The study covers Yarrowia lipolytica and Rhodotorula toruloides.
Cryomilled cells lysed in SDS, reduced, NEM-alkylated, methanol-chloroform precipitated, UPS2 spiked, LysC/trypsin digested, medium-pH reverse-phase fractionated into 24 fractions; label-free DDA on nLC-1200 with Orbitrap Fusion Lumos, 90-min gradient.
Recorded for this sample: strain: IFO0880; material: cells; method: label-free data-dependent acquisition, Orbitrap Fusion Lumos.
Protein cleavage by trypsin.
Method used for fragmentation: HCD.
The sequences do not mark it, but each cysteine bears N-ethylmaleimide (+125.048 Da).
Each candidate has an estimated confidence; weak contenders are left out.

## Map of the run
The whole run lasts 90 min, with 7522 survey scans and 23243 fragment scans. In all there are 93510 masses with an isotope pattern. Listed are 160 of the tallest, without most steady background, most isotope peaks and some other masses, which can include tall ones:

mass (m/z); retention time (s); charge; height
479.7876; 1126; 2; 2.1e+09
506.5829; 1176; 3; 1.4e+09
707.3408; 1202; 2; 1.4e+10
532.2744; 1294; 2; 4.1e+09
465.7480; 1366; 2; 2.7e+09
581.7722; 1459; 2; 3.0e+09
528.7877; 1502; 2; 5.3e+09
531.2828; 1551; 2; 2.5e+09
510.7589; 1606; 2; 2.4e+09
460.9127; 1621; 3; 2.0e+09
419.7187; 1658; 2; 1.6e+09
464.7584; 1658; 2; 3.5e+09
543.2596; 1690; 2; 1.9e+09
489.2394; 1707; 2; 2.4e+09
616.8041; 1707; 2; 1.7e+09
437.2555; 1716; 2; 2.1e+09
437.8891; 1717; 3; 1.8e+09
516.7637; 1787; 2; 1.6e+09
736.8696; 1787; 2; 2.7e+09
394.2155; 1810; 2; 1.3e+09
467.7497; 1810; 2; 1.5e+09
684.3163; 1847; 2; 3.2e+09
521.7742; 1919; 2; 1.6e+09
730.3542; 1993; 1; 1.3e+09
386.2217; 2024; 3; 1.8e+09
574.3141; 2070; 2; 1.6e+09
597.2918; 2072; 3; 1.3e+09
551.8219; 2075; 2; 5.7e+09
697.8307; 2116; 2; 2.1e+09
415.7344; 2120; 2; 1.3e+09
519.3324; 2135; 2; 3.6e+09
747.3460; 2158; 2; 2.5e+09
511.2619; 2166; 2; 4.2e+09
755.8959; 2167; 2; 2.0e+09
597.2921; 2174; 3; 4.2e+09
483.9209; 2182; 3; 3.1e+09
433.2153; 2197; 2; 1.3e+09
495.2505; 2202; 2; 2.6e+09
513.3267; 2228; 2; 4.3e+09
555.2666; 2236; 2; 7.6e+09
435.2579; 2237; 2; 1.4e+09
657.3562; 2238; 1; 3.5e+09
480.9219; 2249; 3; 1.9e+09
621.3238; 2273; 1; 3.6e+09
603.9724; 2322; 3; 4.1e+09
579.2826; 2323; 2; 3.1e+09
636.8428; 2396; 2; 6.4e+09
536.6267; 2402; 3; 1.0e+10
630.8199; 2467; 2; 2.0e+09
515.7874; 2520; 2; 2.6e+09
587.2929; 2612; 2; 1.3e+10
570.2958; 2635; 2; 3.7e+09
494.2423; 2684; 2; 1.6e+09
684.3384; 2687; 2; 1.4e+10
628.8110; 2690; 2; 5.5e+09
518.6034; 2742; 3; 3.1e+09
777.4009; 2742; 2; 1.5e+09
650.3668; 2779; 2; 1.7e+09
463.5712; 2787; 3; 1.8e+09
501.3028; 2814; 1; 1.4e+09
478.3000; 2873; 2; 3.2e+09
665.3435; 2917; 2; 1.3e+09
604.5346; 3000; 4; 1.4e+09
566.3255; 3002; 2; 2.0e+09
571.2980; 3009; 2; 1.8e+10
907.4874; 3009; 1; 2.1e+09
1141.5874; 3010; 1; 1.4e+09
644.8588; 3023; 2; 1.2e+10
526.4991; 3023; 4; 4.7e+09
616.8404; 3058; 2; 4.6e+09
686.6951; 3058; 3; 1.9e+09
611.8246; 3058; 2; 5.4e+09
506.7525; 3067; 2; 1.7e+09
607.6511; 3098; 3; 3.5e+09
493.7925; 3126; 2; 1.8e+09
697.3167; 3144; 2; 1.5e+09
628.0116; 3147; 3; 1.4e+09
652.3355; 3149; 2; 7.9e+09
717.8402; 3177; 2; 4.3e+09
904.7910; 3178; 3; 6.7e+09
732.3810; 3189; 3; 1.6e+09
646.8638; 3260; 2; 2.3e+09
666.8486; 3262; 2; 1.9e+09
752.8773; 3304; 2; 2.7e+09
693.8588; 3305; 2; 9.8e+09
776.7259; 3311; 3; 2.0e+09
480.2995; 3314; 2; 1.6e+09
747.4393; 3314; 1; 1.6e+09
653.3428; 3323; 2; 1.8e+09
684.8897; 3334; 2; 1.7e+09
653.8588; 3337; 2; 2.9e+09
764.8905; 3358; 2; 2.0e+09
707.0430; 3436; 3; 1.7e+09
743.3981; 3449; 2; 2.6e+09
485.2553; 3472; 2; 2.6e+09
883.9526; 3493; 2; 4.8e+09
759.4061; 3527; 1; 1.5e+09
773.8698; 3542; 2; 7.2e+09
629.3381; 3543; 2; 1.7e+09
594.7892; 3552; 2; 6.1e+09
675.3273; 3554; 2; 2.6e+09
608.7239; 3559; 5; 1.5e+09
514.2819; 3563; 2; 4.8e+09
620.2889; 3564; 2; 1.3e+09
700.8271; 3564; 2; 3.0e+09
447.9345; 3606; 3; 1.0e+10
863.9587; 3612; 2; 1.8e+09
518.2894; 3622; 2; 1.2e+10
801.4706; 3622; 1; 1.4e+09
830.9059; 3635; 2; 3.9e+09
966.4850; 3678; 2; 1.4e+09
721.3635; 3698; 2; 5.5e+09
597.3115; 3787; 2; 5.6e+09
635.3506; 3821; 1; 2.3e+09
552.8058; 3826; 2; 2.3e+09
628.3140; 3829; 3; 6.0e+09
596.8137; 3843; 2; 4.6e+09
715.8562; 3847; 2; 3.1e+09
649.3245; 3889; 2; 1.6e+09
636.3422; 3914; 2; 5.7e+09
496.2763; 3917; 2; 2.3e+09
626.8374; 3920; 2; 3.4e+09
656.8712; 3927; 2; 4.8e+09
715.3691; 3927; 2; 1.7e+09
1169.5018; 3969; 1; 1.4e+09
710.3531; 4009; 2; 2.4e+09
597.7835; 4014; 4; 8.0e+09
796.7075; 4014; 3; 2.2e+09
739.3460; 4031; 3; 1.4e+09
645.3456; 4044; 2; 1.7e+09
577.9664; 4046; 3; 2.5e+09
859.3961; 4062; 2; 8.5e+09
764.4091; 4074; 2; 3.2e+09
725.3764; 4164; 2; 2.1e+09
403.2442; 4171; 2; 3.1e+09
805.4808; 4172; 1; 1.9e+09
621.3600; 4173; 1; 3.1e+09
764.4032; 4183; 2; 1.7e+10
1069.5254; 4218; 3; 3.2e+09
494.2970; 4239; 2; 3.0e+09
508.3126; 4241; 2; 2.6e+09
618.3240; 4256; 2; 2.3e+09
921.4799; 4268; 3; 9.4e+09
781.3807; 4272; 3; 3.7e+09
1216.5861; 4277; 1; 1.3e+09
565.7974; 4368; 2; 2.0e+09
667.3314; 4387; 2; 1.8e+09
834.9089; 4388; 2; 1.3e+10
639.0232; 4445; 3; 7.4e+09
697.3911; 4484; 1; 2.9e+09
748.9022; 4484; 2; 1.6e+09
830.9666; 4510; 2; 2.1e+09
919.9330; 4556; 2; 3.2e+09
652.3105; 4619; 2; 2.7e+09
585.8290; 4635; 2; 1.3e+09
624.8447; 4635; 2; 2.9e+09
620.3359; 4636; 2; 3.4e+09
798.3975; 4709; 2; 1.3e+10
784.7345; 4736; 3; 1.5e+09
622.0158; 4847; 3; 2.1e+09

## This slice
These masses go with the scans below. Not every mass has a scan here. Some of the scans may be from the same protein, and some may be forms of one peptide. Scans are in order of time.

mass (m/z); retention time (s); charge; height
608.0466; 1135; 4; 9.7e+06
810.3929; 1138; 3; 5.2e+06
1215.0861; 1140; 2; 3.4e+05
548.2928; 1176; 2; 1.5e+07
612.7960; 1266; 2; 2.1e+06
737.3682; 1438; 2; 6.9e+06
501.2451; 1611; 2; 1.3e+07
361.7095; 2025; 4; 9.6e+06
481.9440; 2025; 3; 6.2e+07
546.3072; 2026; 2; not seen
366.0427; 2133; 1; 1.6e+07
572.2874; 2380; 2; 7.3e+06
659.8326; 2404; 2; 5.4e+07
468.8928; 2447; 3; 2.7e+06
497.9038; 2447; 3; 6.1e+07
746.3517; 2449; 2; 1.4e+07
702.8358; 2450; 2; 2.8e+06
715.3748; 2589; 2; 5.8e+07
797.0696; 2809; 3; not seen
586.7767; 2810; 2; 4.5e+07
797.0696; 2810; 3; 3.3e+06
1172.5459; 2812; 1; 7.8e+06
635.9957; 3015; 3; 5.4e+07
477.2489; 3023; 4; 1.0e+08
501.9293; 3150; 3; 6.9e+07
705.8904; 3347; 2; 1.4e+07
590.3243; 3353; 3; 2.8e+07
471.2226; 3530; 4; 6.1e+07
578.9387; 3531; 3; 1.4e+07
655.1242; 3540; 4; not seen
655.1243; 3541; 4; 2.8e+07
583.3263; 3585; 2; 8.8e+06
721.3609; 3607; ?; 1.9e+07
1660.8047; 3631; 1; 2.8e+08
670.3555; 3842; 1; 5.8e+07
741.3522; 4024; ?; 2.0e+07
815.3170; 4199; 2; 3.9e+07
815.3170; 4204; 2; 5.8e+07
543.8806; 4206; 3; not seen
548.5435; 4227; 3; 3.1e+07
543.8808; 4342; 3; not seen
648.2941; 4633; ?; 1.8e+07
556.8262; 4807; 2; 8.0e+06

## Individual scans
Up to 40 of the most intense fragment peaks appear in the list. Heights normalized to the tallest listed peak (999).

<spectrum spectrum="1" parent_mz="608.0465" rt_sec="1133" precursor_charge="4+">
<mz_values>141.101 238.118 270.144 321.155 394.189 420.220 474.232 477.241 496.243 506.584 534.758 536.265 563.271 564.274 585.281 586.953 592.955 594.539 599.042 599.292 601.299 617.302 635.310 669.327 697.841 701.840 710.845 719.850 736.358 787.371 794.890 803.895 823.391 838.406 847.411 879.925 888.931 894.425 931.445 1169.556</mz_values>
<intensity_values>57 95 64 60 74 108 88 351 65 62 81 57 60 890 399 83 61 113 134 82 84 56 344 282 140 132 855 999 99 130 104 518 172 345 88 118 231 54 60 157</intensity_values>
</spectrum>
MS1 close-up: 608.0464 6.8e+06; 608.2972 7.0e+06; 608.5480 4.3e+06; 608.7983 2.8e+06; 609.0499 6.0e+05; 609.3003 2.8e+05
Likeliest peptide: TERPTASTSHTPATPASTASGSGTR
Estimated confidence: very high
Protein: BY PROTMAP: gi|472581772|gb|EMS19487.1| nuclear transcription factor Y, gamma [Rhodosporidium toruloides NP11] gi|647402508|emb|CDR48741.1| RHTO0S20e00364g1_1 [Rhodosporidium toruloides] (FGENESH: predicted gene_15.12, A0A0K3CQY2)
Peak annotations:
270.144  int. PTA
420.220  y4
477.241  y5
496.243  y11++
534.758  b10++
536.265  b16+++
564.274  y6
585.281  b11++
617.302  y7-H2O
635.310  y7
669.327  b13++
710.845  b14-H2O++
719.850  b14++
736.358  y8
794.890  b16-H2O++
803.895  b16++
823.391  y9
838.406  b17-H2O++
847.411  b17++
888.931  b18-H2O++
894.425  y10
931.445  b9
1169.556  b11

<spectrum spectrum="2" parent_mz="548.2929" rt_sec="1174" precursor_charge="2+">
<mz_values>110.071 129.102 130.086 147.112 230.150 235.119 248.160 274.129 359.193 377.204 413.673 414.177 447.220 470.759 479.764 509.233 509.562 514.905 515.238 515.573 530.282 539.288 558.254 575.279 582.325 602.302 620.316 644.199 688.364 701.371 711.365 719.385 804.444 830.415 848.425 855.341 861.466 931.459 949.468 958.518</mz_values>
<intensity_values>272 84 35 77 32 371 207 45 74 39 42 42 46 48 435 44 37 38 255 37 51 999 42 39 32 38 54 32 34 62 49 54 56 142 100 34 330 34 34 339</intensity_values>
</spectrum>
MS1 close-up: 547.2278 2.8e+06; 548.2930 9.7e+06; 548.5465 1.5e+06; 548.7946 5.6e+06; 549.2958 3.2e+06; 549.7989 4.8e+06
Likeliest peptide: HPGSGALVETK
Estimated confidence: very high
Protein: BY PROTMAP: gi|647400045|emb|CDR45150.1| RHTO0S10e05556g1_1 [Rhodosporidium toruloides] (FGENESH: predicted gene_6.174, A0A0K3CJP9)
Peak annotations:
110.071  Imm-H
129.102  y1-H2O
130.086  y1-NH3
147.112  y1
230.150  y2-H2O
235.119  b2
248.160  y2
274.129  b3-H2O
359.193  y3-H2O
377.204  y3
470.759  y10-H2O++
479.764  y10++
539.288  prec-H2O++
602.302  b7-H2O
620.316  b7
701.371  b8-H2O
719.385  b8
804.444  y8
830.415  b9-H2O
848.425  b9
861.466  y9
931.459  b10-H2O
949.468  b10
958.518  y10

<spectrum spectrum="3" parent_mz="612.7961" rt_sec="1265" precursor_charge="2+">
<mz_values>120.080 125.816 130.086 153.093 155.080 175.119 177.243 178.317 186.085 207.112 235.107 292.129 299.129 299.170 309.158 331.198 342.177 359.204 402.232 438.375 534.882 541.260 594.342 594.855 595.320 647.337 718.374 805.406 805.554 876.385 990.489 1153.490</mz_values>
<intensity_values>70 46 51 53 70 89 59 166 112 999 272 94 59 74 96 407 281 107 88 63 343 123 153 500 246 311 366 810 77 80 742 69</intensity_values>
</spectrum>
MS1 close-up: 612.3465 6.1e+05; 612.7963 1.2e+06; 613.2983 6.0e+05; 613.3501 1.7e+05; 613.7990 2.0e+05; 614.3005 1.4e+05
Likeliest peptide: SFGQSASSAAPSK
Estimated confidence: very high
Protein: FGENESH: predicted gene_8.469 protein (FGENESH: predicted gene_8.469, A0A0K3CIG6)
Peak annotations:
120.080  Imm-F
130.086  y1-NH3
186.085  int. GQ
207.112  a2
235.107  b2
292.129  b3
331.198  y3
402.232  y4
647.337  y7
718.374  y8
805.406  y9
876.385  b10-H2O
990.489  y11

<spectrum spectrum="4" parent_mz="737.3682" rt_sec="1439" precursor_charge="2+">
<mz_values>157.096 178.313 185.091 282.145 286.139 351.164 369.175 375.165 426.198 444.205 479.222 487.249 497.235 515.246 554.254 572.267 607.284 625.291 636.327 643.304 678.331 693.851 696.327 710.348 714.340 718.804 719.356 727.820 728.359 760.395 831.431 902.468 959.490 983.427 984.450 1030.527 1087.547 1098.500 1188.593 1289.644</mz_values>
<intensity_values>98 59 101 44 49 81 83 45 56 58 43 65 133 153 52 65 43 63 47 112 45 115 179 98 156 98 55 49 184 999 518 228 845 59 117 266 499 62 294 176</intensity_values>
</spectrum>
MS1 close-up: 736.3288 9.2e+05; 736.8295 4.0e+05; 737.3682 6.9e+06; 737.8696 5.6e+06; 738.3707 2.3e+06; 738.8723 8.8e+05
Likeliest peptide: SPTTGAGAAPSGSVTGR
Estimated confidence: very high
Protein: BY PROTMAP: gi|647400045|emb|CDR45150.1| RHTO0S10e05556g1_1 [Rhodosporidium toruloides] (FGENESH: predicted gene_6.174, A0A0K3CJP9)
Peak annotations:
157.096  a2
185.091  b2
286.139  b3
369.175  b4-H2O
426.198  b5-H2O
444.205  b5
487.249  a6
497.235  b6-H2O
515.246  b6
554.254  b7-H2O
572.267  b7
625.291  b8-H2O
643.304  b8
693.851  y16++
696.327  b9-H2O
714.340  b9
728.359  prec-H2O++
760.395  y8
831.431  y9
902.468  y10
959.490  y11
1030.527  y12
1087.547  y13
1188.593  y14
1289.644  y15

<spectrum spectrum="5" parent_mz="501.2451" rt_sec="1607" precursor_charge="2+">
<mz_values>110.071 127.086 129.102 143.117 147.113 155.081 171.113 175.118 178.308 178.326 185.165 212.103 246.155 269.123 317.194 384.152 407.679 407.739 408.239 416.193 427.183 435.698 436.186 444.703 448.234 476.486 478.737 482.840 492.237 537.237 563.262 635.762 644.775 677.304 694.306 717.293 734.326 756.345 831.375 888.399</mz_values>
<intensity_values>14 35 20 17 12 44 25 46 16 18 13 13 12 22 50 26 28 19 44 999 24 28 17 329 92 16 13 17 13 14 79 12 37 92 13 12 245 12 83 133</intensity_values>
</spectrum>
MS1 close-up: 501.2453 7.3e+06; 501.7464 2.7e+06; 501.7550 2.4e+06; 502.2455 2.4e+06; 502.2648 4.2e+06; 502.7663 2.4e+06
Likeliest peptide: LGPGNDMAAR
Estimated confidence: very high
Protein: 1-(5-phosphoribosyl)-5-[(5-phosphoribosylamino)methylideneamino] imidazole-4-carboxamide isomerase (FGENESH: predicted gene_17.61, A0A0K3CRL4)
Peak annotations:
127.086  int. GP-CO
143.117  a2
155.081  int. GP
171.113  b2
175.118  y1
212.103  int. GPG
246.155  y2
269.123  int. PGN
317.194  y3
384.152  int. PGND
407.679  y8-NH3++
416.193  y8++
435.698  y9-H2O++
436.186  y9-NH3++
444.703  y9++
448.234  y4
492.237  prec-H2O++
537.237  b6-NH3
563.262  y5
677.304  y6
717.293  y7-NH3
734.326  y7
831.375  y8
888.399  y9

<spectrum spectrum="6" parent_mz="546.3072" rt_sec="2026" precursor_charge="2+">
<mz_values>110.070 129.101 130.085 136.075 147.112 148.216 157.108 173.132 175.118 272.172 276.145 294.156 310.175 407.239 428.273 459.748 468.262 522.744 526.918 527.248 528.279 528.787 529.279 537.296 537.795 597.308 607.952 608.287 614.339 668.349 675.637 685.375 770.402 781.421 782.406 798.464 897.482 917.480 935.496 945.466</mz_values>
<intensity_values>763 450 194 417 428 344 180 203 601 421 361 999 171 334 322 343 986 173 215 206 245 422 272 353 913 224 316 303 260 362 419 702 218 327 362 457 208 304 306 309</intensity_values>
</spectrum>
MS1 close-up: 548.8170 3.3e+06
Likeliest peptide: GVHLAGERPR
Estimated confidence: very high
Protein: Proteophosphoglycan 5 (FGENESH: predicted gene_12.139, A0A0K3CMB9)
Peak annotations:
110.070  Imm-H
129.101  a2
157.108  y1-H2O
175.118  y1
272.172  y2
276.145  b3-H2O
294.156  b3
407.239  b4
428.273  y3
459.748  y8-NH3++
468.262  y8++
537.296  prec-H2O++
537.795  prec-NH3++
597.308  y5-NH3
614.339  y5
668.349  y6-NH3
685.375  y6
798.464  y7

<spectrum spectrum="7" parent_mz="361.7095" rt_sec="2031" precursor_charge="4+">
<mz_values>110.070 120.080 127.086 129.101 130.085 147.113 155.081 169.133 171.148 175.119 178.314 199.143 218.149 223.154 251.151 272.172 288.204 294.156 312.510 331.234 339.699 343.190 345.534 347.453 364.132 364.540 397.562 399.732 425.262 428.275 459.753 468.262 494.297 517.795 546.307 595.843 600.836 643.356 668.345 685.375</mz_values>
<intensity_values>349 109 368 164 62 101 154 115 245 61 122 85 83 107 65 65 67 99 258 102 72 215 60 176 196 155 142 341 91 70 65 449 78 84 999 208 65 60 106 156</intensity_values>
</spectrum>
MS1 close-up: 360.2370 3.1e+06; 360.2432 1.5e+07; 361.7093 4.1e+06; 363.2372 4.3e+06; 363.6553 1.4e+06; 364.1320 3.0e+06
Compared with scan 6, the neutral mass is about 352.21 Da heavier. Recurring here: scan 6's y1, y2, y3, y6 and y8++.
Likeliest peptide: GPVVGVHLAGERPR
Estimated confidence: very high
Protein: Proteophosphoglycan 5 (FGENESH: predicted gene_12.139, A0A0K3CMB9)
Peak annotations:
110.070  Imm-H
127.086  a2
155.081  b2
171.148  int. VV-CO
175.119  y1
199.143  int. VV
223.154  int. HL-CO
251.151  int. HL
272.172  y2
294.156  int. GVH
312.510  y8+++
343.190  y6++
345.534  y9+++
347.453  y13++++
364.540  y10+++
397.562  y11+++
399.732  y7++
428.275  y3
459.753  y8-NH3++
468.262  y8++
517.795  y9++
546.307  y10++
595.843  y11++
668.345  y6-NH3
685.375  y6

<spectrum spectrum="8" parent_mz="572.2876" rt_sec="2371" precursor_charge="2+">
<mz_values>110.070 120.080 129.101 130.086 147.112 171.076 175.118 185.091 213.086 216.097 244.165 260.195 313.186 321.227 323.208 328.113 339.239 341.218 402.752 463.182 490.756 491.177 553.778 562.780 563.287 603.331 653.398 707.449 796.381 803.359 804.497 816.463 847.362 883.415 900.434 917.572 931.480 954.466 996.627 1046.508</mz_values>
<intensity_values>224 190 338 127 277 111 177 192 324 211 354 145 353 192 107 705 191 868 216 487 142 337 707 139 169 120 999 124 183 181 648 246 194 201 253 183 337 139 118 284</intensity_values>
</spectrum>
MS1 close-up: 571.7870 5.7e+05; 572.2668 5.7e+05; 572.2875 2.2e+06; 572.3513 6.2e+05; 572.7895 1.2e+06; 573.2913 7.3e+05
Likeliest peptide: PDDYPSKPPK
Estimated confidence: very high
Protein: SUMO-conjugating enzyme UBC9 (Rt10032_c02g0876, A0A511K933)
Peak annotations:
129.101  y1-H2O
130.086  y1-NH3
147.112  y1
185.091  a2
213.086  b2
244.165  y2
313.186  int. PSK
323.208  y3-H2O
328.113  b3
341.218  y3
463.182  a4
491.177  b4
563.287  prec-H2O++
653.398  y6
803.359  b7
816.463  y7
931.480  y8
1046.508  y9

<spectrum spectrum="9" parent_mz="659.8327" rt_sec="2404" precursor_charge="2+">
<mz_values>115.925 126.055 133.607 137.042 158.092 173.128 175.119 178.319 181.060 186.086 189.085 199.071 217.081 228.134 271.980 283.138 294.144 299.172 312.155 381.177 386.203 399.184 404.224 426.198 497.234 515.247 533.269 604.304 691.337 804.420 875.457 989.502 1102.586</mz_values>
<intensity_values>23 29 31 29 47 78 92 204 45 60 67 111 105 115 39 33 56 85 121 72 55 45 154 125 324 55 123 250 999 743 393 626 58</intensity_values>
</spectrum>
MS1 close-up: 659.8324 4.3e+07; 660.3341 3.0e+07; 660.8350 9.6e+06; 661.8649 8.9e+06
Likeliest peptide: ESINALSAESAAR
Estimated confidence: very high
Protein: F-box domain-containing protein (AAT19DRAFT_10444, A0A2S9ZYT3)
Peak annotations:
158.092  y1-NH3
175.119  y1
186.086  int. NA
189.085  a2
199.071  b2-H2O
217.081  b2
228.134  int. IN
294.144  y6-NH3++
299.172  int. INA
312.155  b3-H2O
386.203  int. SINA
404.224  y4
426.198  b4-H2O
497.234  b5-H2O
515.247  b5
533.269  y5
604.304  y6
691.337  y7
804.420  y8
875.457  y9
989.502  y10
1102.586  y11

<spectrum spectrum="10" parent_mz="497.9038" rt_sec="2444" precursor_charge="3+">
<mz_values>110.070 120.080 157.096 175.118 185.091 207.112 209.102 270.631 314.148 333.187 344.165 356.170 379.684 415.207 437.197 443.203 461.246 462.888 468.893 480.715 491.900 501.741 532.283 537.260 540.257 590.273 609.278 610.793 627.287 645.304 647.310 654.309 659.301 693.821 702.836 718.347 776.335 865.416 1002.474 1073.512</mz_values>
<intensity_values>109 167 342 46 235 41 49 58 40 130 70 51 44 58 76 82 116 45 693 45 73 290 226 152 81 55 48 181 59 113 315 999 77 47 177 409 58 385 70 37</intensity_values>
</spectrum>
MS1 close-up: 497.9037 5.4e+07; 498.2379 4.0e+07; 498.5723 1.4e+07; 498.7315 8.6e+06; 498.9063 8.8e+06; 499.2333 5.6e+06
Likeliest peptide: SPSFAHFADAQSAR
Estimated confidence: very high
Protein: FGENESH: predicted gene_8.469 protein (FGENESH: predicted gene_8.469, A0A0K3CIG6)
Peak annotations:
110.070  Imm-H
120.080  Imm-F
157.096  a2
175.118  y1
185.091  b2
209.102  int. AH
314.148  b6++
333.187  y3
356.170  int. FAH
443.203  int. SFAH
461.246  y4
468.893  y13+++
480.715  b9++
491.900  prec-H2O+++
501.741  y9++
532.283  y5
537.260  y10++
540.257  int. PSFAH
609.278  b6-H2O
610.793  y11++
627.287  b6
645.304  y12-H2O++
647.310  y6
654.309  y12++
659.301  b13++
702.836  y13++
718.347  y7
865.416  y8
1002.474  y9
1073.512  y10

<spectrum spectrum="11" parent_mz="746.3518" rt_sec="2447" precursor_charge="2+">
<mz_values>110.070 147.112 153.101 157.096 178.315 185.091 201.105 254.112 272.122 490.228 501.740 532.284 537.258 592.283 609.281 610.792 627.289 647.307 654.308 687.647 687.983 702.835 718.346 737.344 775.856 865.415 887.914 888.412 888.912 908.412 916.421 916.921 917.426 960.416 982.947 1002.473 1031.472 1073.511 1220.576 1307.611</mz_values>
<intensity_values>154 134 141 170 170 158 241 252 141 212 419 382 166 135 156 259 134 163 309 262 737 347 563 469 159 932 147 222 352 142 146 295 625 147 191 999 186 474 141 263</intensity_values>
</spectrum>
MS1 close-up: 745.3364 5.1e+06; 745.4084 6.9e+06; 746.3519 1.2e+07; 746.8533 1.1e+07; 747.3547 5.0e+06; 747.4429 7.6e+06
The same neutral mass as scan 10, at another charge and at about the same time. Shared peaks include that scan's y8, y9, y9++, y10, y10++, y11++, y12++ and y13++.
Likeliest peptide: SPSFAHFADAQSAR
Estimated confidence: very high
Protein: FGENESH: predicted gene_8.469 protein (FGENESH: predicted gene_8.469, A0A0K3CIG6)
Peak annotations:
110.070  Imm-H
157.096  a2
185.091  b2
254.112  b3-H2O
272.122  b3
490.228  b5
501.740  y9++
532.284  y5
537.258  y10++
609.281  b6-H2O
610.792  y11++
627.289  b6
647.307  y6
654.308  y12++
702.835  y13++
718.346  y7
737.344  prec-H2O++
865.415  y8
960.416  b9
1002.473  y9
1073.511  y10
1220.576  y11
1307.611  y12

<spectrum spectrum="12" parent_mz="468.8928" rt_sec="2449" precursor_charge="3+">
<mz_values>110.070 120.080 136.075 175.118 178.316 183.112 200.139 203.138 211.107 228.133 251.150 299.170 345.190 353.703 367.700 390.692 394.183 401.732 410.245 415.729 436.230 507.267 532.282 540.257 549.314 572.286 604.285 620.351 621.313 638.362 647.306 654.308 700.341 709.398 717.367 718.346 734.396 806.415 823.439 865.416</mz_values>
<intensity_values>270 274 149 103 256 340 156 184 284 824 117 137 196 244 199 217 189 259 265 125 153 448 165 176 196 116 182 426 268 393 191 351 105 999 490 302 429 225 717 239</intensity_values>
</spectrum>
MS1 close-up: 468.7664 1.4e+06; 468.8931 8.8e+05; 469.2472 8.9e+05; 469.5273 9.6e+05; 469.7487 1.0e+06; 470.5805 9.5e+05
Against scan 11, the neutral mass is about 87.03 Da lighter. Recurring here: scan 11's y5, y6, y7, y8 and y12++. Moved by the same mass: that scan's b6 to 540.257 (b5 here).
Likeliest peptide: PSFAHFADAQSAR
Estimated confidence: very high
Protein: FGENESH: predicted gene_8.469 protein (FGENESH: predicted gene_8.469, A0A0K3CIG6)
Peak annotations:
110.070  Imm-H
120.080  Imm-F
175.118  y1
532.282  y5
540.257  b5
647.306  y6
654.308  y12++
700.341  y7-H2O
718.346  y7
865.416  y8

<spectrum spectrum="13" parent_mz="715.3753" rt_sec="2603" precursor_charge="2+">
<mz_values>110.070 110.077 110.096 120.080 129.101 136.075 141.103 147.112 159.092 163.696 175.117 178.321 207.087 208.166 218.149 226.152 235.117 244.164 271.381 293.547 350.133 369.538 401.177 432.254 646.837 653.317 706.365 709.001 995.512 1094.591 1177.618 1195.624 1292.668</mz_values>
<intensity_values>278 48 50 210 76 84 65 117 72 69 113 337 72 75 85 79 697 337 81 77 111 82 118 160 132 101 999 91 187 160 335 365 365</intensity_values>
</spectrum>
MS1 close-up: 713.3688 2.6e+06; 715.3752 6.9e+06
Likeliest peptide: HPTVSYVVDSGIR
Estimated confidence: high
Protein: Alkaline extracellular protease (XPR2, P09230, Yarrowia lipolytica)
Peak annotations:
110.070  Imm-H
136.075  Imm-Y
175.117  y1
235.117  b2
432.254  y4
646.837  y12++
706.365  prec-H2O++
995.512  y9
1094.591  y10
1177.618  y11-H2O
1195.624  y11
1292.668  y12

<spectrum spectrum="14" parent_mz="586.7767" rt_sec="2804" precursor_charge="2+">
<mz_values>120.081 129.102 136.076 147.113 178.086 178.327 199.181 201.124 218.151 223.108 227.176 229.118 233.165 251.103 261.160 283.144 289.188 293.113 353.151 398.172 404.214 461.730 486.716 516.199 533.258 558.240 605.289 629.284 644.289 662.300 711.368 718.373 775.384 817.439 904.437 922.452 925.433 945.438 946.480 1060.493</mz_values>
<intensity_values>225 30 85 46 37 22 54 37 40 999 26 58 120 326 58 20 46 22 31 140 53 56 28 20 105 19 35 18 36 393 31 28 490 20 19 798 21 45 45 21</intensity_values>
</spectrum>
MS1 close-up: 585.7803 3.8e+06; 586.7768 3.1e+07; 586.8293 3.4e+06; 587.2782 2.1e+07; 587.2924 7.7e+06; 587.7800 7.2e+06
Likeliest peptide: SYFLEEDAAK
Estimated confidence: very high
Protein: RHTO0S18e00298g1_1 (RHTO0S_18e00298g, A0A061BES9)
Peak annotations:
120.081  Imm-F
129.102  y1-H2O
136.076  Imm-Y
147.113  y1
201.124  y2-NH3
218.151  y2
223.108  a2
233.165  int. FL-CO
251.103  b2
261.160  int. FL
289.188  y3
398.172  b3
404.214  y4
461.730  y8++
533.258  y5
644.289  y6-H2O
662.300  y6
775.384  y7
904.437  y8-H2O
922.452  y8
Another precursor seems to contribute: LIEVIGESGQK (2+, m/z 586.83): b2 227.176, y6 605.289, y7 718.373, y8 817.439, y9 946.480

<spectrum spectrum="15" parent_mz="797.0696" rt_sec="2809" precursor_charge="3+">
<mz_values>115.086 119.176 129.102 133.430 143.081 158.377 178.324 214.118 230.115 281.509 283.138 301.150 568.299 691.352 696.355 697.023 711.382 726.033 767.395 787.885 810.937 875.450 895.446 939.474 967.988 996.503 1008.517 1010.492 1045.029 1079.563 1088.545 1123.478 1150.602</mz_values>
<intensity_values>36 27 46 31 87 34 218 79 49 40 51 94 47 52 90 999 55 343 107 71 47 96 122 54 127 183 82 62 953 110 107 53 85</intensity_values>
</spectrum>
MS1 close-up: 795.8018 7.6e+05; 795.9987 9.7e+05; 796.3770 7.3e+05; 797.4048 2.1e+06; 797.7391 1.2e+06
Likeliest peptide: AAASPGGQEQASALAALQAQQQHR
Estimated confidence: very high
Protein: BY PROTMAP: gi|472585335|gb|EMS22889.1| CCR4-NOT transcription complex subunit 2 [Rhodosporidium toruloides NP11] gi|647399555|emb|CDR44413.1| RHTO0S09e03906g1_1 [Rhodosporidium toruloides] (FGENESH: predicted gene_11.184, A0A0K3CM99)
Peak annotations:
115.086  a2
143.081  b2
214.118  b3
283.138  b4-H2O
301.150  b4
568.299  y4
696.355  y5
711.382  y13++
726.033  y21+++
767.395  y6
810.937  y15++
875.450  y16++
895.446  y7
939.474  y17++
967.988  y18++
996.503  y19++
1008.517  y8
1045.029  y20++
1079.563  y9
1088.545  y21++
1150.602  y10

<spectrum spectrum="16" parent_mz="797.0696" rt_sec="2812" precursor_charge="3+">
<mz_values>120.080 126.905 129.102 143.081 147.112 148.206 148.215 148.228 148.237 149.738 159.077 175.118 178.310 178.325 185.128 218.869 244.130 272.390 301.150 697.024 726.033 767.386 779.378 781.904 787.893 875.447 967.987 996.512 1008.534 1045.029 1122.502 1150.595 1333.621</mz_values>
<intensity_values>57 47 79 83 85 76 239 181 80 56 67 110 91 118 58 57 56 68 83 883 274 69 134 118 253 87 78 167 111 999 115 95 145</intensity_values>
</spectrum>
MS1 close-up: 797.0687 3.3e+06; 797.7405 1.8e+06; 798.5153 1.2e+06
The same precursor as scan 15 and at about the same time. The peaks in common include scan 15's y6, y8, y10, y16++, y18++, y19++, y20++ and y21+++.
Likeliest peptide: AAASPGGQEQASALAALQAQQQHR
Estimated confidence: high
Protein: BY PROTMAP: gi|472585335|gb|EMS22889.1| CCR4-NOT transcription complex subunit 2 [Rhodosporidium toruloides NP11] gi|647399555|emb|CDR44413.1| RHTO0S09e03906g1_1 [Rhodosporidium toruloides] (FGENESH: predicted gene_11.184, A0A0K3CM99)
Peak annotations:
143.081  b2
175.118  y1
301.150  b4
726.033  y21+++
767.386  y6
875.447  y16++
967.987  y18++
996.512  y19++
1008.534  y8
1045.029  y20++
1150.595  y10

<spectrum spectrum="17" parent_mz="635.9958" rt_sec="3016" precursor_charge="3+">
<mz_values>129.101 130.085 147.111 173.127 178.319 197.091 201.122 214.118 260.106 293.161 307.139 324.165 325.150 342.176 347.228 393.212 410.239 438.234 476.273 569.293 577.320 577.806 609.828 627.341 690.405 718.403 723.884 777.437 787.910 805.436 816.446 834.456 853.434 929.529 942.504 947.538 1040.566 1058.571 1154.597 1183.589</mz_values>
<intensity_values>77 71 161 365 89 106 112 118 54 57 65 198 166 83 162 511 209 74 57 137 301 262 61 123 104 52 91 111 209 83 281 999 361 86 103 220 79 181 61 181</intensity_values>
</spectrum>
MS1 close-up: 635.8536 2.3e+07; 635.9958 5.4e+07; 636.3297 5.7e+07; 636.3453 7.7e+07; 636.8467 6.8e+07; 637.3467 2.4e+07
Likeliest peptide: TVMGAVEYLHSHGIVHR
Estimated confidence: high
Protein: RHTO0S18e00298g1_1 (RHTO0S_18e00298g, A0A061BES9)
Peak annotations:
173.127  a2
201.122  b2
260.106  int. MGA
569.293  y15+++
609.828  y10++
718.403  y6
723.884  y12++
787.910  y14++
805.436  y7
853.434  y15++
942.504  y8

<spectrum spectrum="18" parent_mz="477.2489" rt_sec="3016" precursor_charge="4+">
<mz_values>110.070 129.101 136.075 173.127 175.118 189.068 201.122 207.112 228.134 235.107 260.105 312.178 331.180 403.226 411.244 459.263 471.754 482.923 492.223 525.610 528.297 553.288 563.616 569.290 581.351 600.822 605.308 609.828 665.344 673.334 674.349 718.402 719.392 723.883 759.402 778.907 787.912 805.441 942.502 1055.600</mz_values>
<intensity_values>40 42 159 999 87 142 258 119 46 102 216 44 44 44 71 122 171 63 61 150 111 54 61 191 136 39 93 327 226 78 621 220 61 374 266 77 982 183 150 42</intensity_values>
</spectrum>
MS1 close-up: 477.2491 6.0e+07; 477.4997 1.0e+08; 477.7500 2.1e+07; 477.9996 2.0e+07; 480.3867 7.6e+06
The same neutral mass as scan 17, in a different charge state and at about the same time. Recurring here: scan 17's b2, y7, y8, y10++, y12++, y14++ and y15+++.
Likeliest peptide: TVMGAVEYLHSHGIVHR
Estimated confidence: very high
Protein: RHTO0S18e00298g1_1 (RHTO0S_18e00298g, A0A061BES9)
Peak annotations:
110.070  Imm-H
136.075  Imm-Y
173.127  a2
175.118  y1
189.068  int. MG
201.122  b2
228.134  int. GAV
260.105  int. MGA
312.178  y2
403.226  y7++
411.244  y3
471.754  y8++
482.923  y12+++
525.610  y14+++
528.297  y9++
569.290  y15+++
581.351  y5
600.822  y10-H2O++
609.828  y10++
665.344  y11-H2O++
674.349  y11++
723.883  y12++
759.402  y13++
778.907  y14-H2O++
787.912  y14++
805.441  y7
942.502  y8

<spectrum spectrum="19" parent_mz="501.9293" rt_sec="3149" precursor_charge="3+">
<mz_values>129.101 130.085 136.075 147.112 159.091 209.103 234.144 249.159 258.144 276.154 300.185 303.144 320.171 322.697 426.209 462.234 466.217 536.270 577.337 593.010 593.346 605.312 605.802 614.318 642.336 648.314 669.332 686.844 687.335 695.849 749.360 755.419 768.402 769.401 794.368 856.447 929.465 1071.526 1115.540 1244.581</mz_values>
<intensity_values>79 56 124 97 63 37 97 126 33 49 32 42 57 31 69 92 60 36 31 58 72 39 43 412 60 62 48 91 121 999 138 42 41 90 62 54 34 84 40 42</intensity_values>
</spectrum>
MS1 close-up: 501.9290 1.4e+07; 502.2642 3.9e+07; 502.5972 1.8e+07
Likeliest peptide: LYRPPQTWWEK
Estimated confidence: very high
Protein: Putative permease (AAT19DRAFT_9322, A0A2T0A1W6)
Peak annotations:
129.101  y1-H2O
130.085  y1-NH3
136.075  Imm-Y
147.112  y1
159.091  Imm-W
249.159  a2
258.144  y2-H2O
276.154  y2
320.171  int. YR
462.234  y3
536.270  y8++
605.312  y9-H2O++
614.318  y9++
648.314  y4
686.844  y10-H2O++
687.335  y10-NH3++
695.849  y10++
749.360  y5
755.419  b6
1071.526  y8

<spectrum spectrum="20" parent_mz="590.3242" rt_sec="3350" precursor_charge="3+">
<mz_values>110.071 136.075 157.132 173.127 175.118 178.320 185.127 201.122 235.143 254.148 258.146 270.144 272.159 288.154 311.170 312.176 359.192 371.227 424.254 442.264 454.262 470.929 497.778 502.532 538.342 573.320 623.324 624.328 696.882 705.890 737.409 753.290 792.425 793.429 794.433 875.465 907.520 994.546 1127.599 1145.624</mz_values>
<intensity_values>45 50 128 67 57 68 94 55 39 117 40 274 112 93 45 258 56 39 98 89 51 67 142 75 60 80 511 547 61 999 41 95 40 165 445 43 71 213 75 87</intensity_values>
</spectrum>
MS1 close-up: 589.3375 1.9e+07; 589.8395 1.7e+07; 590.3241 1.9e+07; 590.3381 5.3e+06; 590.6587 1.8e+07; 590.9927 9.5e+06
Likeliest peptide: SSLAPPAPGSLEAPPLHK
Estimated confidence: low
Protein: BY PROTMAP: gi|472581711|gb|EMS19434.1| sphingosine-1-phosphate phosphatase 1 [Rhodosporidium toruloides NP11] gi|647398325|emb|CDR42128.1| RHTO0S06e10132g1_1 [Rhodosporidium toruloides] (FGENESH: predicted gene_3.585, A0A0K3CBN4), if the peptide is right
Peak annotations:
110.071  Imm-H
157.132  int. LA-CO
173.127  int. SL-CO
185.127  int. LA
201.122  int. SL
254.148  int. SLA-H2O
258.146  int. GSL
270.144  b3-H2O
272.159  int. SLA
288.154  b3
359.192  b4
573.320  y11++
624.328  b7
696.882  y14-H2O++
705.890  y14++
1145.624  y11

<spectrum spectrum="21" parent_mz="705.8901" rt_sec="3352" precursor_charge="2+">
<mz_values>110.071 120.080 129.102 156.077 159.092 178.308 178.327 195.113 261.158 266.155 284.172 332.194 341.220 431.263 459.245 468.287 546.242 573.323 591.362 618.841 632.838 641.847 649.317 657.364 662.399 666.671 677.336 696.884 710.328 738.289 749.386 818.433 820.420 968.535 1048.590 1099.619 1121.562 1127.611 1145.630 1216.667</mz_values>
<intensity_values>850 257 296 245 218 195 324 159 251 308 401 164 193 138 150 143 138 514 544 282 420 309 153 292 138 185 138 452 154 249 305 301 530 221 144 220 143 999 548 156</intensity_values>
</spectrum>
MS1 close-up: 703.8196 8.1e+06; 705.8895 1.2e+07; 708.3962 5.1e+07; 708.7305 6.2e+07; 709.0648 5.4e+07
Likeliest peptide: PPAPGSLEAPPLHK
Estimated confidence: very high
Protein: BY PROTMAP: gi|472581711|gb|EMS19434.1| sphingosine-1-phosphate phosphatase 1 [Rhodosporidium toruloides NP11] gi|647398325|emb|CDR42128.1| RHTO0S06e10132g1_1 [Rhodosporidium toruloides] (FGENESH: predicted gene_3.585, A0A0K3CBN4)
Peak annotations:
110.071  Imm-H
129.102  y1-H2O
195.113  b2
284.172  y2
573.323  y11++
591.362  y5
632.838  b13++
657.364  y13++
662.399  y6
696.884  prec-H2O++
749.386  b8
820.420  b9
1048.590  y10
1099.619  a12
1127.611  b12
1145.630  y11
1216.667  y12

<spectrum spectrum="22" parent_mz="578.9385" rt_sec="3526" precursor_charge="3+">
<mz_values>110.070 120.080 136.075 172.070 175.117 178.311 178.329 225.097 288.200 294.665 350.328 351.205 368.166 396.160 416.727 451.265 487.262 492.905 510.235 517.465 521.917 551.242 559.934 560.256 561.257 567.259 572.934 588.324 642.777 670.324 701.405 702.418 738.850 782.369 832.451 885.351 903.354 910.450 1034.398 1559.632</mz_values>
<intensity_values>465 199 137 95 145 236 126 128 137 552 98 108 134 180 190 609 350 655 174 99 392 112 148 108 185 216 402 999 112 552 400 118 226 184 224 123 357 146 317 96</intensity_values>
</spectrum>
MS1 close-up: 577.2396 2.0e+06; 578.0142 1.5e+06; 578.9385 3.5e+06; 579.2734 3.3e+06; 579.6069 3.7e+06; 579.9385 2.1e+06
Likeliest peptide: GNSHGFSSEMLHYLR
Estimated confidence: very high
Protein: Proteophosphoglycan 5 (FGENESH: predicted gene_12.139, A0A0K3CMB9)
Peak annotations:
110.070  Imm-H
120.080  Imm-F
136.075  Imm-Y
172.070  b2
175.117  y1
225.097  int. SH
288.200  y2
294.665  y4++
351.205  y5++
368.166  a4
396.160  b4
416.727  y6++
451.265  y3
492.905  y12+++
521.917  y13+++
572.934  prec-H2O+++
588.324  y4
642.777  b12++
670.324  y11++
701.405  y5
738.850  y12++
782.369  y13++
832.451  y6
885.351  b9-H2O
903.354  b9
1034.398  b10

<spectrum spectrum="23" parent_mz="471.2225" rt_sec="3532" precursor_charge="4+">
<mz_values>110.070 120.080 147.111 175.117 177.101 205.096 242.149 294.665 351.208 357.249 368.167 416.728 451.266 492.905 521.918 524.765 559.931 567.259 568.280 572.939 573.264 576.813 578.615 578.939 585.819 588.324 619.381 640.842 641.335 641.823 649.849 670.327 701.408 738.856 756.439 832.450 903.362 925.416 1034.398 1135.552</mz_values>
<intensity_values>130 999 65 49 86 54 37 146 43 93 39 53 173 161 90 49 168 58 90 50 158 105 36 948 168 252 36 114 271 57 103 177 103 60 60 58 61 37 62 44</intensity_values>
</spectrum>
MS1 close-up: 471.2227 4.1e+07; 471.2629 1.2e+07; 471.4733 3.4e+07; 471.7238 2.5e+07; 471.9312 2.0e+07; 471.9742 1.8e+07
Against scan 22, this peptide measures about 147.07 Da heavier. The two peak together, so the shorter may have broken off the longer in the ion source. The peaks in common include scan 22's y5, y5++, y6, y6++, y11++, y12++, y12+++ and y13+++.
Likeliest peptide: FGNSHGFSSEMLHYLR
Estimated confidence: very high
Protein: Proteophosphoglycan 5 (FGENESH: predicted gene_12.139, A0A0K3CMB9)
Peak annotations:
110.070  Imm-H
120.080  Imm-F
175.117  y1
177.101  a2
205.096  b2
294.665  y4++
351.208  y5++
416.728  y6++
451.266  y3
492.905  y12+++
521.918  y13+++
524.765  y8++
559.931  y14+++
568.280  y9++
578.939  y15+++
588.324  y4
670.327  y11++
701.408  y5
738.856  y12++
832.450  y6
1135.552  y9

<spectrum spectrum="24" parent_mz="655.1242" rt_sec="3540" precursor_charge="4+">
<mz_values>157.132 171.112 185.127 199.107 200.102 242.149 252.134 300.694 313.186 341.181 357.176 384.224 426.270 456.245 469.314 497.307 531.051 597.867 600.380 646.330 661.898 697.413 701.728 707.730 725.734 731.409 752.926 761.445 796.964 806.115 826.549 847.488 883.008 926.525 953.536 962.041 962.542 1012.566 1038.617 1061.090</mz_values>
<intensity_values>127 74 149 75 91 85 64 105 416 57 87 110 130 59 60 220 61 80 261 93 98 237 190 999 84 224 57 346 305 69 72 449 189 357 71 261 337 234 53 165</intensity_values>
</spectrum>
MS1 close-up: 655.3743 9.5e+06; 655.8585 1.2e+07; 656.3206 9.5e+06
Likeliest peptide: LAQLAPTASATAQAQRPDLLPSLRK
Estimated confidence: very high
Protein: RHTO0S18e00298g1_1 (RHTO0S_18e00298g, A0A061BES9)
Peak annotations:
157.132  a2
171.112  int. PT-CO
185.127  b2
199.107  int. PT
200.102  int. AQ
242.149  int. QL
300.694  y5++
313.186  b3
341.181  int. APTA
357.176  int. PTAS
384.224  int. AQLA
426.270  b4
469.314  a5
497.307  b5
597.867  y10++
600.380  y5
661.898  y11++
697.413  y12++
707.730  y20+++
731.409  y21+++
752.926  y13-NH3++
761.445  y13++
796.964  y14++
826.549  y7
847.488  y15++
883.008  y16++
926.525  y17++
962.041  y18++
962.542  y18++ isotope
1012.566  y19++
1061.090  y20++

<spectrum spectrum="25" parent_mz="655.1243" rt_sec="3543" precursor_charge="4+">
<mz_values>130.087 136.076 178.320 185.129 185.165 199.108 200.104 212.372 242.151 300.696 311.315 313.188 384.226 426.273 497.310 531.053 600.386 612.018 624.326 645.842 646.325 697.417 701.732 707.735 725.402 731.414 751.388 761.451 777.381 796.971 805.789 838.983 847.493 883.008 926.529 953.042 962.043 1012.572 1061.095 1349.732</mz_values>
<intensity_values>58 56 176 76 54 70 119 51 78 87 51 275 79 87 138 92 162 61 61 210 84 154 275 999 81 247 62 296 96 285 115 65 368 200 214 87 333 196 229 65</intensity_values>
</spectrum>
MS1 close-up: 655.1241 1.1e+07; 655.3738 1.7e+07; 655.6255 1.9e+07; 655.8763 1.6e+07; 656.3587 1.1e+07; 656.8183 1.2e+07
Same precursor as scan 24 and at about the same time. Recurring here: scan 24's y15++, y16++, y17++, y18++, y19++, y20++, y20+++ and y21+++.
Likeliest peptide: LAQLAPTASATAQAQRPDLLPSLRK
Estimated confidence: very high
Protein: RHTO0S18e00298g1_1 (RHTO0S_18e00298g, A0A061BES9)
Peak annotations:
130.087  y1-NH3
185.129  b2
199.108  int. PT
200.104  int. AQ
242.151  int. QL
300.696  y5++
313.188  b3
384.226  int. AQLA
426.273  b4
497.310  b5
600.386  y5
697.417  y12++
707.735  y20+++
731.414  y21+++
761.451  y13++
796.971  y14++
838.983  y15-NH3++
847.493  y15++
883.008  y16++
926.529  y17++
953.042  y18-H2O++
962.043  y18++
1012.572  y19++
1061.095  y20++

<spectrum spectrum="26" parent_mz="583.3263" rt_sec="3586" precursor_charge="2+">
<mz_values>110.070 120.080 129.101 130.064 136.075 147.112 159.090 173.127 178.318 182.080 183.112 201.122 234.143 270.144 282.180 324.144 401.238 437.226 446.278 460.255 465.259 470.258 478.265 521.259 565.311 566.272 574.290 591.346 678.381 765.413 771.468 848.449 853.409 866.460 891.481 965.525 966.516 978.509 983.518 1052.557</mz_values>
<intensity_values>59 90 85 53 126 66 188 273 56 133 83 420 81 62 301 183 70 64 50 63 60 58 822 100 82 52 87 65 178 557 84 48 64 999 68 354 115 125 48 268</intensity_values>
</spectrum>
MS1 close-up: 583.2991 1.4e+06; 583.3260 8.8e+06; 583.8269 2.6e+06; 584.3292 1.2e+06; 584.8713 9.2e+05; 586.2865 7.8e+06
Likeliest peptide: LSVTSSIPFSK
Estimated confidence: very high
Protein: 60S ribosomal protein l22 (FGENESH: predicted gene_7.402, A0A0K3CLS2)
Peak annotations:
120.080  Imm-F
129.101  y1-H2O
147.112  y1
173.127  a2
183.112  b2-H2O
201.122  b2
234.143  y2
282.180  b3-H2O
401.238  b4
460.255  y4-H2O
470.258  b5-H2O
478.265  y4
591.346  y5
678.381  y6
765.413  y7
848.449  y8-H2O
866.460  y8
965.525  y9
1052.557  y10

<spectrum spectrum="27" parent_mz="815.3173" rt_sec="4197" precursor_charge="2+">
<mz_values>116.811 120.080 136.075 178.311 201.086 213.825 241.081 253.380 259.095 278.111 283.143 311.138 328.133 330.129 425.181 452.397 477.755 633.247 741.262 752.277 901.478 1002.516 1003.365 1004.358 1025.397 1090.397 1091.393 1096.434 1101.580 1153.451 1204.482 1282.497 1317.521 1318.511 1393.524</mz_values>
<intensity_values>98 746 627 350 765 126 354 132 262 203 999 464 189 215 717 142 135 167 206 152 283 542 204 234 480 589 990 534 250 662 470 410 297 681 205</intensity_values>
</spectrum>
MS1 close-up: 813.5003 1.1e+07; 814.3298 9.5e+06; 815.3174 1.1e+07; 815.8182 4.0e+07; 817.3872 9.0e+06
Likeliest peptide: FYNLSFDNAGEEEA + an aluminium ion in place of three protons (+23.958 Da) (site open)
Estimated confidence: low
Protein: 60S ribosomal protein l22 (FGENESH: predicted gene_7.402, A0A0K3CLS2), if the peptide is right
Peak annotations:
120.080  Imm-F
136.075  Imm-Y
201.086  y2-H2O
278.111  int. YN
283.143  a2
311.138  b2
330.129  y3-H2O
425.181  b3
1025.397  b8
1096.434  b9
1153.451  b10
1282.497  b11
1393.524  b12-H2O

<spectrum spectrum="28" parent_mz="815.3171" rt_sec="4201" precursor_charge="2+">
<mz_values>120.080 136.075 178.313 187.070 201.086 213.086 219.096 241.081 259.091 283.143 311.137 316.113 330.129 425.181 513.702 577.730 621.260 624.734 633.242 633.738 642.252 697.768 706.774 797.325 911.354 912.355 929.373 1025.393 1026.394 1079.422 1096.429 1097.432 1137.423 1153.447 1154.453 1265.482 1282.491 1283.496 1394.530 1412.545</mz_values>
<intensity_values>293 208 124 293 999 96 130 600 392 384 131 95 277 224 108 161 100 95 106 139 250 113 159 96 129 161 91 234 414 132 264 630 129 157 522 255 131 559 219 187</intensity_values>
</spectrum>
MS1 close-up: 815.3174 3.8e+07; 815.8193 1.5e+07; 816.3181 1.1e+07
Likeliest peptide: FYNLSFDNAGEEEA + an aluminium ion in place of three protons (+23.958 Da) (site open)
Estimated confidence: high
Protein: 60S ribosomal protein l22 (FGENESH: predicted gene_7.402, A0A0K3CLS2)
Peak annotations:
120.080  Imm-F
136.075  Imm-Y
187.070  int. GE
201.086  y2-H2O
219.096  y2
241.081  int. EE-H2O
259.091  int. EE
283.143  a2
311.137  b2
316.113  int. GEE
330.129  y3-H2O
425.181  b3
911.354  b7
1025.393  b8
1096.429  b9
1153.447  b10
1282.491  b11

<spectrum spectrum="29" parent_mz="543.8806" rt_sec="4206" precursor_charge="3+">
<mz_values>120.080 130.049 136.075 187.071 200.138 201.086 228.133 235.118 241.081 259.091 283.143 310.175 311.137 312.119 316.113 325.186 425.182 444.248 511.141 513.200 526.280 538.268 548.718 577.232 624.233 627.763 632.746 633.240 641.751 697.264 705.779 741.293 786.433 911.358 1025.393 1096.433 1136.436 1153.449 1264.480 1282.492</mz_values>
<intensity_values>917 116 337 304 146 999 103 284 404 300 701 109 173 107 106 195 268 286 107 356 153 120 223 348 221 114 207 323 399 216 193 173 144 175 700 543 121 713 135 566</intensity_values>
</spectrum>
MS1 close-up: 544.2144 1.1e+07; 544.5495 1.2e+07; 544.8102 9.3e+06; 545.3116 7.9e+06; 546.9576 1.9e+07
The same neutral mass as scan 28, at another charge and at about the same time. Shared peaks include that scan's b2, b3, b7, b8, b9, b10 and b11.
Likeliest peptide: FYNLSFDNAGEEEA, carrying an aluminium ion in place of three protons (+23.958 Da) at an undetermined site
Estimated confidence: high
Protein: 60S ribosomal protein l22 (FGENESH: predicted gene_7.402, A0A0K3CLS2)
Peak annotations:
120.080  Imm-F
136.075  Imm-Y
187.071  int. GE
200.138  int. NL-CO
201.086  y2-H2O
228.133  int. NL
241.081  int. EE-H2O
259.091  int. EE
283.143  a2
311.137  b2
316.113  int. GEE
425.182  b3
538.268  b4
911.358  b7
1025.393  b8
1096.433  b9
1136.436  b10-NH3
1153.449  b10
1264.480  b11-H2O
1282.492  b11

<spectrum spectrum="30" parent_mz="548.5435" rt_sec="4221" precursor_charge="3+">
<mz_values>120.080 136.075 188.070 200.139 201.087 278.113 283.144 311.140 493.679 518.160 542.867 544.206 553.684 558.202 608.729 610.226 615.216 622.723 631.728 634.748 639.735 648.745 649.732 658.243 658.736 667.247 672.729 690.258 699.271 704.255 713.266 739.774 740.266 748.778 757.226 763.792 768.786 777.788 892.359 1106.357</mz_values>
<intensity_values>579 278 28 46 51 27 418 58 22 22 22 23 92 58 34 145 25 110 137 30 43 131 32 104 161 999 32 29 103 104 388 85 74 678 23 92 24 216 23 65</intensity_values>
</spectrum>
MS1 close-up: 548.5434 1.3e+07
Likeliest peptide: FYNLSFDNAGEEEA + a calcium ion in place of two protons (+37.947 Da) (site open)
Estimated confidence: low
Protein: 60S ribosomal protein l22 (FGENESH: predicted gene_7.402, A0A0K3CLS2), if the peptide is right
Peak annotations:
120.080  Imm-F
136.075  Imm-Y
201.087  y2-H2O
283.144  a2
311.140  b2
542.867  prec-NH3+++
757.226  y7
1106.357  y10

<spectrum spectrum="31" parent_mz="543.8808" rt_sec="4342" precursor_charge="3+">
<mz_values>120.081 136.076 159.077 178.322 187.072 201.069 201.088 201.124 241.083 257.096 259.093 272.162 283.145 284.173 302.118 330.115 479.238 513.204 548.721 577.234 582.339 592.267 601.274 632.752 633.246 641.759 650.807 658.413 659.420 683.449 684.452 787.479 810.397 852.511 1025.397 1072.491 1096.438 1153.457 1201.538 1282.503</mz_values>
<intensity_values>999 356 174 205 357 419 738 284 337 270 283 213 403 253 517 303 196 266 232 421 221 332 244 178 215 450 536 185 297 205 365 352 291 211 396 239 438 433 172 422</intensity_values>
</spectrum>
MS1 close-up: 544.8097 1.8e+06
Likeliest peptide: FYNLSFDNAGEEEA + an aluminium ion in place of three protons (+23.958 Da) (site open)
Estimated confidence: low
Protein: 60S ribosomal protein l22 (FGENESH: predicted gene_7.402, A0A0K3CLS2), if the peptide is right
Peak annotations:
120.081  Imm-F
136.076  Imm-Y
201.088  y2-H2O
283.145  a2
1025.397  b8
1096.438  b9
1153.457  b10
1282.503  b11

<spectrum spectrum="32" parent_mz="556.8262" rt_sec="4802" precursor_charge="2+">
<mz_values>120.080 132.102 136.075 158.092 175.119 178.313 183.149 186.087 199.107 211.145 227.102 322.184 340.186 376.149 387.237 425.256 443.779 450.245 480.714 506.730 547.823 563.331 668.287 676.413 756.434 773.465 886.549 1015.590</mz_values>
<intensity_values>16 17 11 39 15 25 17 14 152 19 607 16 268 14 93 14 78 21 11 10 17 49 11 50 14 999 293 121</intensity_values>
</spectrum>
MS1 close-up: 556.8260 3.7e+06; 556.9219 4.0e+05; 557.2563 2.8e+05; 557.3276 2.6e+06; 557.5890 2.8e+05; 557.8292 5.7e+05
Likeliest peptide: PELPLLQFR
Estimated confidence: very high
Protein: FGENESH: predicted gene_8.469 protein (FGENESH: predicted gene_8.469, A0A0K3CIG6)
Peak annotations:
120.080  Imm-F
158.092  y1-NH3
175.119  y1
183.149  int. LP-CO
199.107  a2
211.145  int. LP
227.102  b2
322.184  y2
340.186  b3
387.237  y6++
443.779  y7++
450.245  y3
547.823  prec-H2O++
563.331  y4
676.413  y5
756.434  y6-NH3
773.465  y6
886.549  y7
1015.590  y8

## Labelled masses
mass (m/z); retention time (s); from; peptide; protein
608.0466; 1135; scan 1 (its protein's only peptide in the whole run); TERPTASTSHTPATPASTASGSGTR; BY PROTMAP: gi|472581772|gb|EMS19487.1| nuclear transcription factor Y, gamma [Rhodosporidium toruloides NP11] gi|647402508|emb|CDR48741.1| RHTO0S20e00364g1_1 [Rhodosporidium toruloides] (A0A0K3CQY2) (rests on one peptide)
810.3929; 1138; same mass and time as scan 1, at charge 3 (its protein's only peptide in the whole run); TERPTASTSHTPATPASTASGSGTR; BY PROTMAP: gi|472581772|gb|EMS19487.1| nuclear transcription factor Y, gamma [Rhodosporidium toruloides NP11] gi|647402508|emb|CDR48741.1| RHTO0S20e00364g1_1 [Rhodosporidium toruloides] (A0A0K3CQY2) (rests on one peptide)
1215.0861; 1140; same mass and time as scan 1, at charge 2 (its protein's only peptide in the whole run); TERPTASTSHTPATPASTASGSGTR; BY PROTMAP: gi|472581772|gb|EMS19487.1| nuclear transcription factor Y, gamma [Rhodosporidium toruloides NP11] gi|647402508|emb|CDR48741.1| RHTO0S20e00364g1_1 [Rhodosporidium toruloides] (A0A0K3CQY2) (rests on one peptide)
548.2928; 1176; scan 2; HPGSGALVETK; BY PROTMAP: gi|647400045|emb|CDR45150.1| RHTO0S10e05556g1_1 [Rhodosporidium toruloides] (A0A0K3CJP9)
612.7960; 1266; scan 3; SFGQSASSAAPSK; FGENESH: predicted gene_8.469 protein (A0A0K3CIG6)
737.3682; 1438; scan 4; SPTTGAGAAPSGSVTGR; BY PROTMAP: gi|647400045|emb|CDR45150.1| RHTO0S10e05556g1_1 [Rhodosporidium toruloides] (A0A0K3CJP9)
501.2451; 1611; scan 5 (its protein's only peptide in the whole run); LGPGNDMAAR; 1-(5-phosphoribosyl)-5-[(5-phosphoribosylamino)methylideneamino] imidazole-4-carboxamide isomerase (A0A0K3CRL4) (rests on one peptide)
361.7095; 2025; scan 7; GPVVGVHLAGERPR; Proteophosphoglycan 5 (A0A0K3CMB9)
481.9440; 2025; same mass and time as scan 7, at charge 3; GPVVGVHLAGERPR; Proteophosphoglycan 5 (A0A0K3CMB9)
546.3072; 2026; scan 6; GVHLAGERPR; Proteophosphoglycan 5 (A0A0K3CMB9)
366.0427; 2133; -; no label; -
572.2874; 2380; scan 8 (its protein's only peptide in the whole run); PDDYPSKPPK; SUMO-conjugating enzyme UBC9 (A0A511K933) (rests on one peptide)
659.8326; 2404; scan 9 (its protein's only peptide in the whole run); ESINALSAESAAR; F-box domain-containing protein (A0A2S9ZYT3) (rests on one peptide)
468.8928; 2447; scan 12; PSFAHFADAQSAR; FGENESH: predicted gene_8.469 protein (A0A0K3CIG6)
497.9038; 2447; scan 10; SPSFAHFADAQSAR; FGENESH: predicted gene_8.469 protein (A0A0K3CIG6)
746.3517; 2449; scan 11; SPSFAHFADAQSAR; FGENESH: predicted gene_8.469 protein (A0A0K3CIG6)
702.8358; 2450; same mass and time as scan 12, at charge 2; PSFAHFADAQSAR; FGENESH: predicted gene_8.469 protein (A0A0K3CIG6)
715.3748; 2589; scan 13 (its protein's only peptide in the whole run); HPTVSYVVDSGIR; XPR2 (rests on one peptide)
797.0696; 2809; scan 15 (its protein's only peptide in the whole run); AAASPGGQEQASALAALQAQQQHR; BY PROTMAP: gi|472585335|gb|EMS22889.1| CCR4-NOT transcription complex subunit 2 [Rhodosporidium toruloides NP11] gi|647399555|emb|CDR44413.1| RHTO0S09e03906g1_1 [Rhodosporidium toruloides] (A0A0K3CM99) (rests on one peptide)
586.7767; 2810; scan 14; SYFLEEDAAK; RHTO0S18e00298g1_1 (A0A061BES9)
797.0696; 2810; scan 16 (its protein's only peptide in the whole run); AAASPGGQEQASALAALQAQQQHR; BY PROTMAP: gi|472585335|gb|EMS22889.1| CCR4-NOT transcription complex subunit 2 [Rhodosporidium toruloides NP11] gi|647399555|emb|CDR44413.1| RHTO0S09e03906g1_1 [Rhodosporidium toruloides] (A0A0K3CM99) (rests on one peptide)
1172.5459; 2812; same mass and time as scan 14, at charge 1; SYFLEEDAAK; RHTO0S18e00298g1_1 (A0A061BES9)
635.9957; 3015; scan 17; TVMGAVEYLHSHGIVHR; RHTO0S18e00298g1_1 (A0A061BES9)
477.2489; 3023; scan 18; TVMGAVEYLHSHGIVHR; RHTO0S18e00298g1_1 (A0A061BES9)
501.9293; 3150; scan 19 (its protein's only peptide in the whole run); LYRPPQTWWEK; Putative permease (A0A2T0A1W6) (rests on one peptide)
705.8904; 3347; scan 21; PPAPGSLEAPPLHK; BY PROTMAP: gi|472581711|gb|EMS19434.1| sphingosine-1-phosphate phosphatase 1 [Rhodosporidium toruloides NP11] gi|647398325|emb|CDR42128.1| RHTO0S06e10132g1_1 [Rhodosporidium toruloides] (A0A0K3CBN4)
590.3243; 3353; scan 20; SSLAPPAPGSLEAPPLHK (uncertain); BY PROTMAP: gi|472581711|gb|EMS19434.1| sphingosine-1-phosphate phosphatase 1 [Rhodosporidium toruloides NP11] gi|647398325|emb|CDR42128.1| RHTO0S06e10132g1_1 [Rhodosporidium toruloides] (A0A0K3CBN4), if the peptide is right
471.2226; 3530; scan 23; FGNSHGFSSEMLHYLR; Proteophosphoglycan 5 (A0A0K3CMB9)
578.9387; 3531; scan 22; GNSHGFSSEMLHYLR; Proteophosphoglycan 5 (A0A0K3CMB9)
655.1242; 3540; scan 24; LAQLAPTASATAQAQRPDLLPSLRK; RHTO0S18e00298g1_1 (A0A061BES9)
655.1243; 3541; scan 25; LAQLAPTASATAQAQRPDLLPSLRK; RHTO0S18e00298g1_1 (A0A061BES9)
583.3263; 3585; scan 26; LSVTSSIPFSK; 60S ribosomal protein l22 (A0A0K3CLS2)
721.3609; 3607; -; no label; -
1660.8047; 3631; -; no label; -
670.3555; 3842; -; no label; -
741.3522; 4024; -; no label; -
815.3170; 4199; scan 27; FYNLSFDNAGEEEA + an aluminium ion in place of three protons (+23.958 Da) (site open) (only a guess); 60S ribosomal protein l22 (A0A0K3CLS2), if the peptide is right
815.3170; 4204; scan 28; FYNLSFDNAGEEEA + an aluminium ion in place of three protons (+23.958 Da) (site open); 60S ribosomal protein l22 (A0A0K3CLS2)
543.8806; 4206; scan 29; FYNLSFDNAGEEEA + an aluminium ion in place of three protons (+23.958 Da) (site open); 60S ribosomal protein l22 (A0A0K3CLS2)
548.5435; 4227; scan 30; FYNLSFDNAGEEEA with a calcium ion in place of two protons (+37.947 Da) (unlocalised) (only a guess); 60S ribosomal protein l22 (A0A0K3CLS2), if the peptide is right
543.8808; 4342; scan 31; FYNLSFDNAGEEEA plus an aluminium ion in place of three protons (+23.958 Da), site not determined (only a guess); 60S ribosomal protein l22 (A0A0K3CLS2), if the peptide is right
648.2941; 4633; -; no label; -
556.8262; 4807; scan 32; PELPLLQFR; FGENESH: predicted gene_8.469 protein (A0A0K3CIG6)

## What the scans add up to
- Scans 2 and 4: 2 peptides of BY PROTMAP: gi|647400045|emb|CDR45150.1| RHTO0S10e05556g1_1 [Rhodosporidium toruloides] (FGENESH: predicted gene_6.174, A0A0K3CJP9). These scans cover residues 350-360 and 1224-1240 of its 2133 residues.
- Scans 3, 10, 11, 12 and 32: 4 peptides of FGENESH: predicted gene_8.469 protein (FGENESH: predicted gene_8.469, A0A0K3CIG6). These scans cover residues 175-188, 617-629 and 702-710 of its 745 residues.
- Scans 6, 7, 22 and 23: 4 peptides of Proteophosphoglycan 5 (FGENESH: predicted gene_12.139, A0A0K3CMB9). These scans cover residues 146-161 and 352-365 of its 574 residues.
- Scans 14, 17, 18, 24 and 25: 3 peptides of RHTO0S18e00298g1_1 (RHTO0S_18e00298g, A0A061BES9). These scans cover residues 102-111, 115-131 and 270-294 of its 366 residues.
- Scans 26, 28 and 29: 2 peptides of 60S ribosomal protein l22 (FGENESH: predicted gene_7.402, A0A0K3CLS2). These scans cover residues 70-80 and 114-127 of its 127 residues. Scans 27, 30 and 31 may belong here too.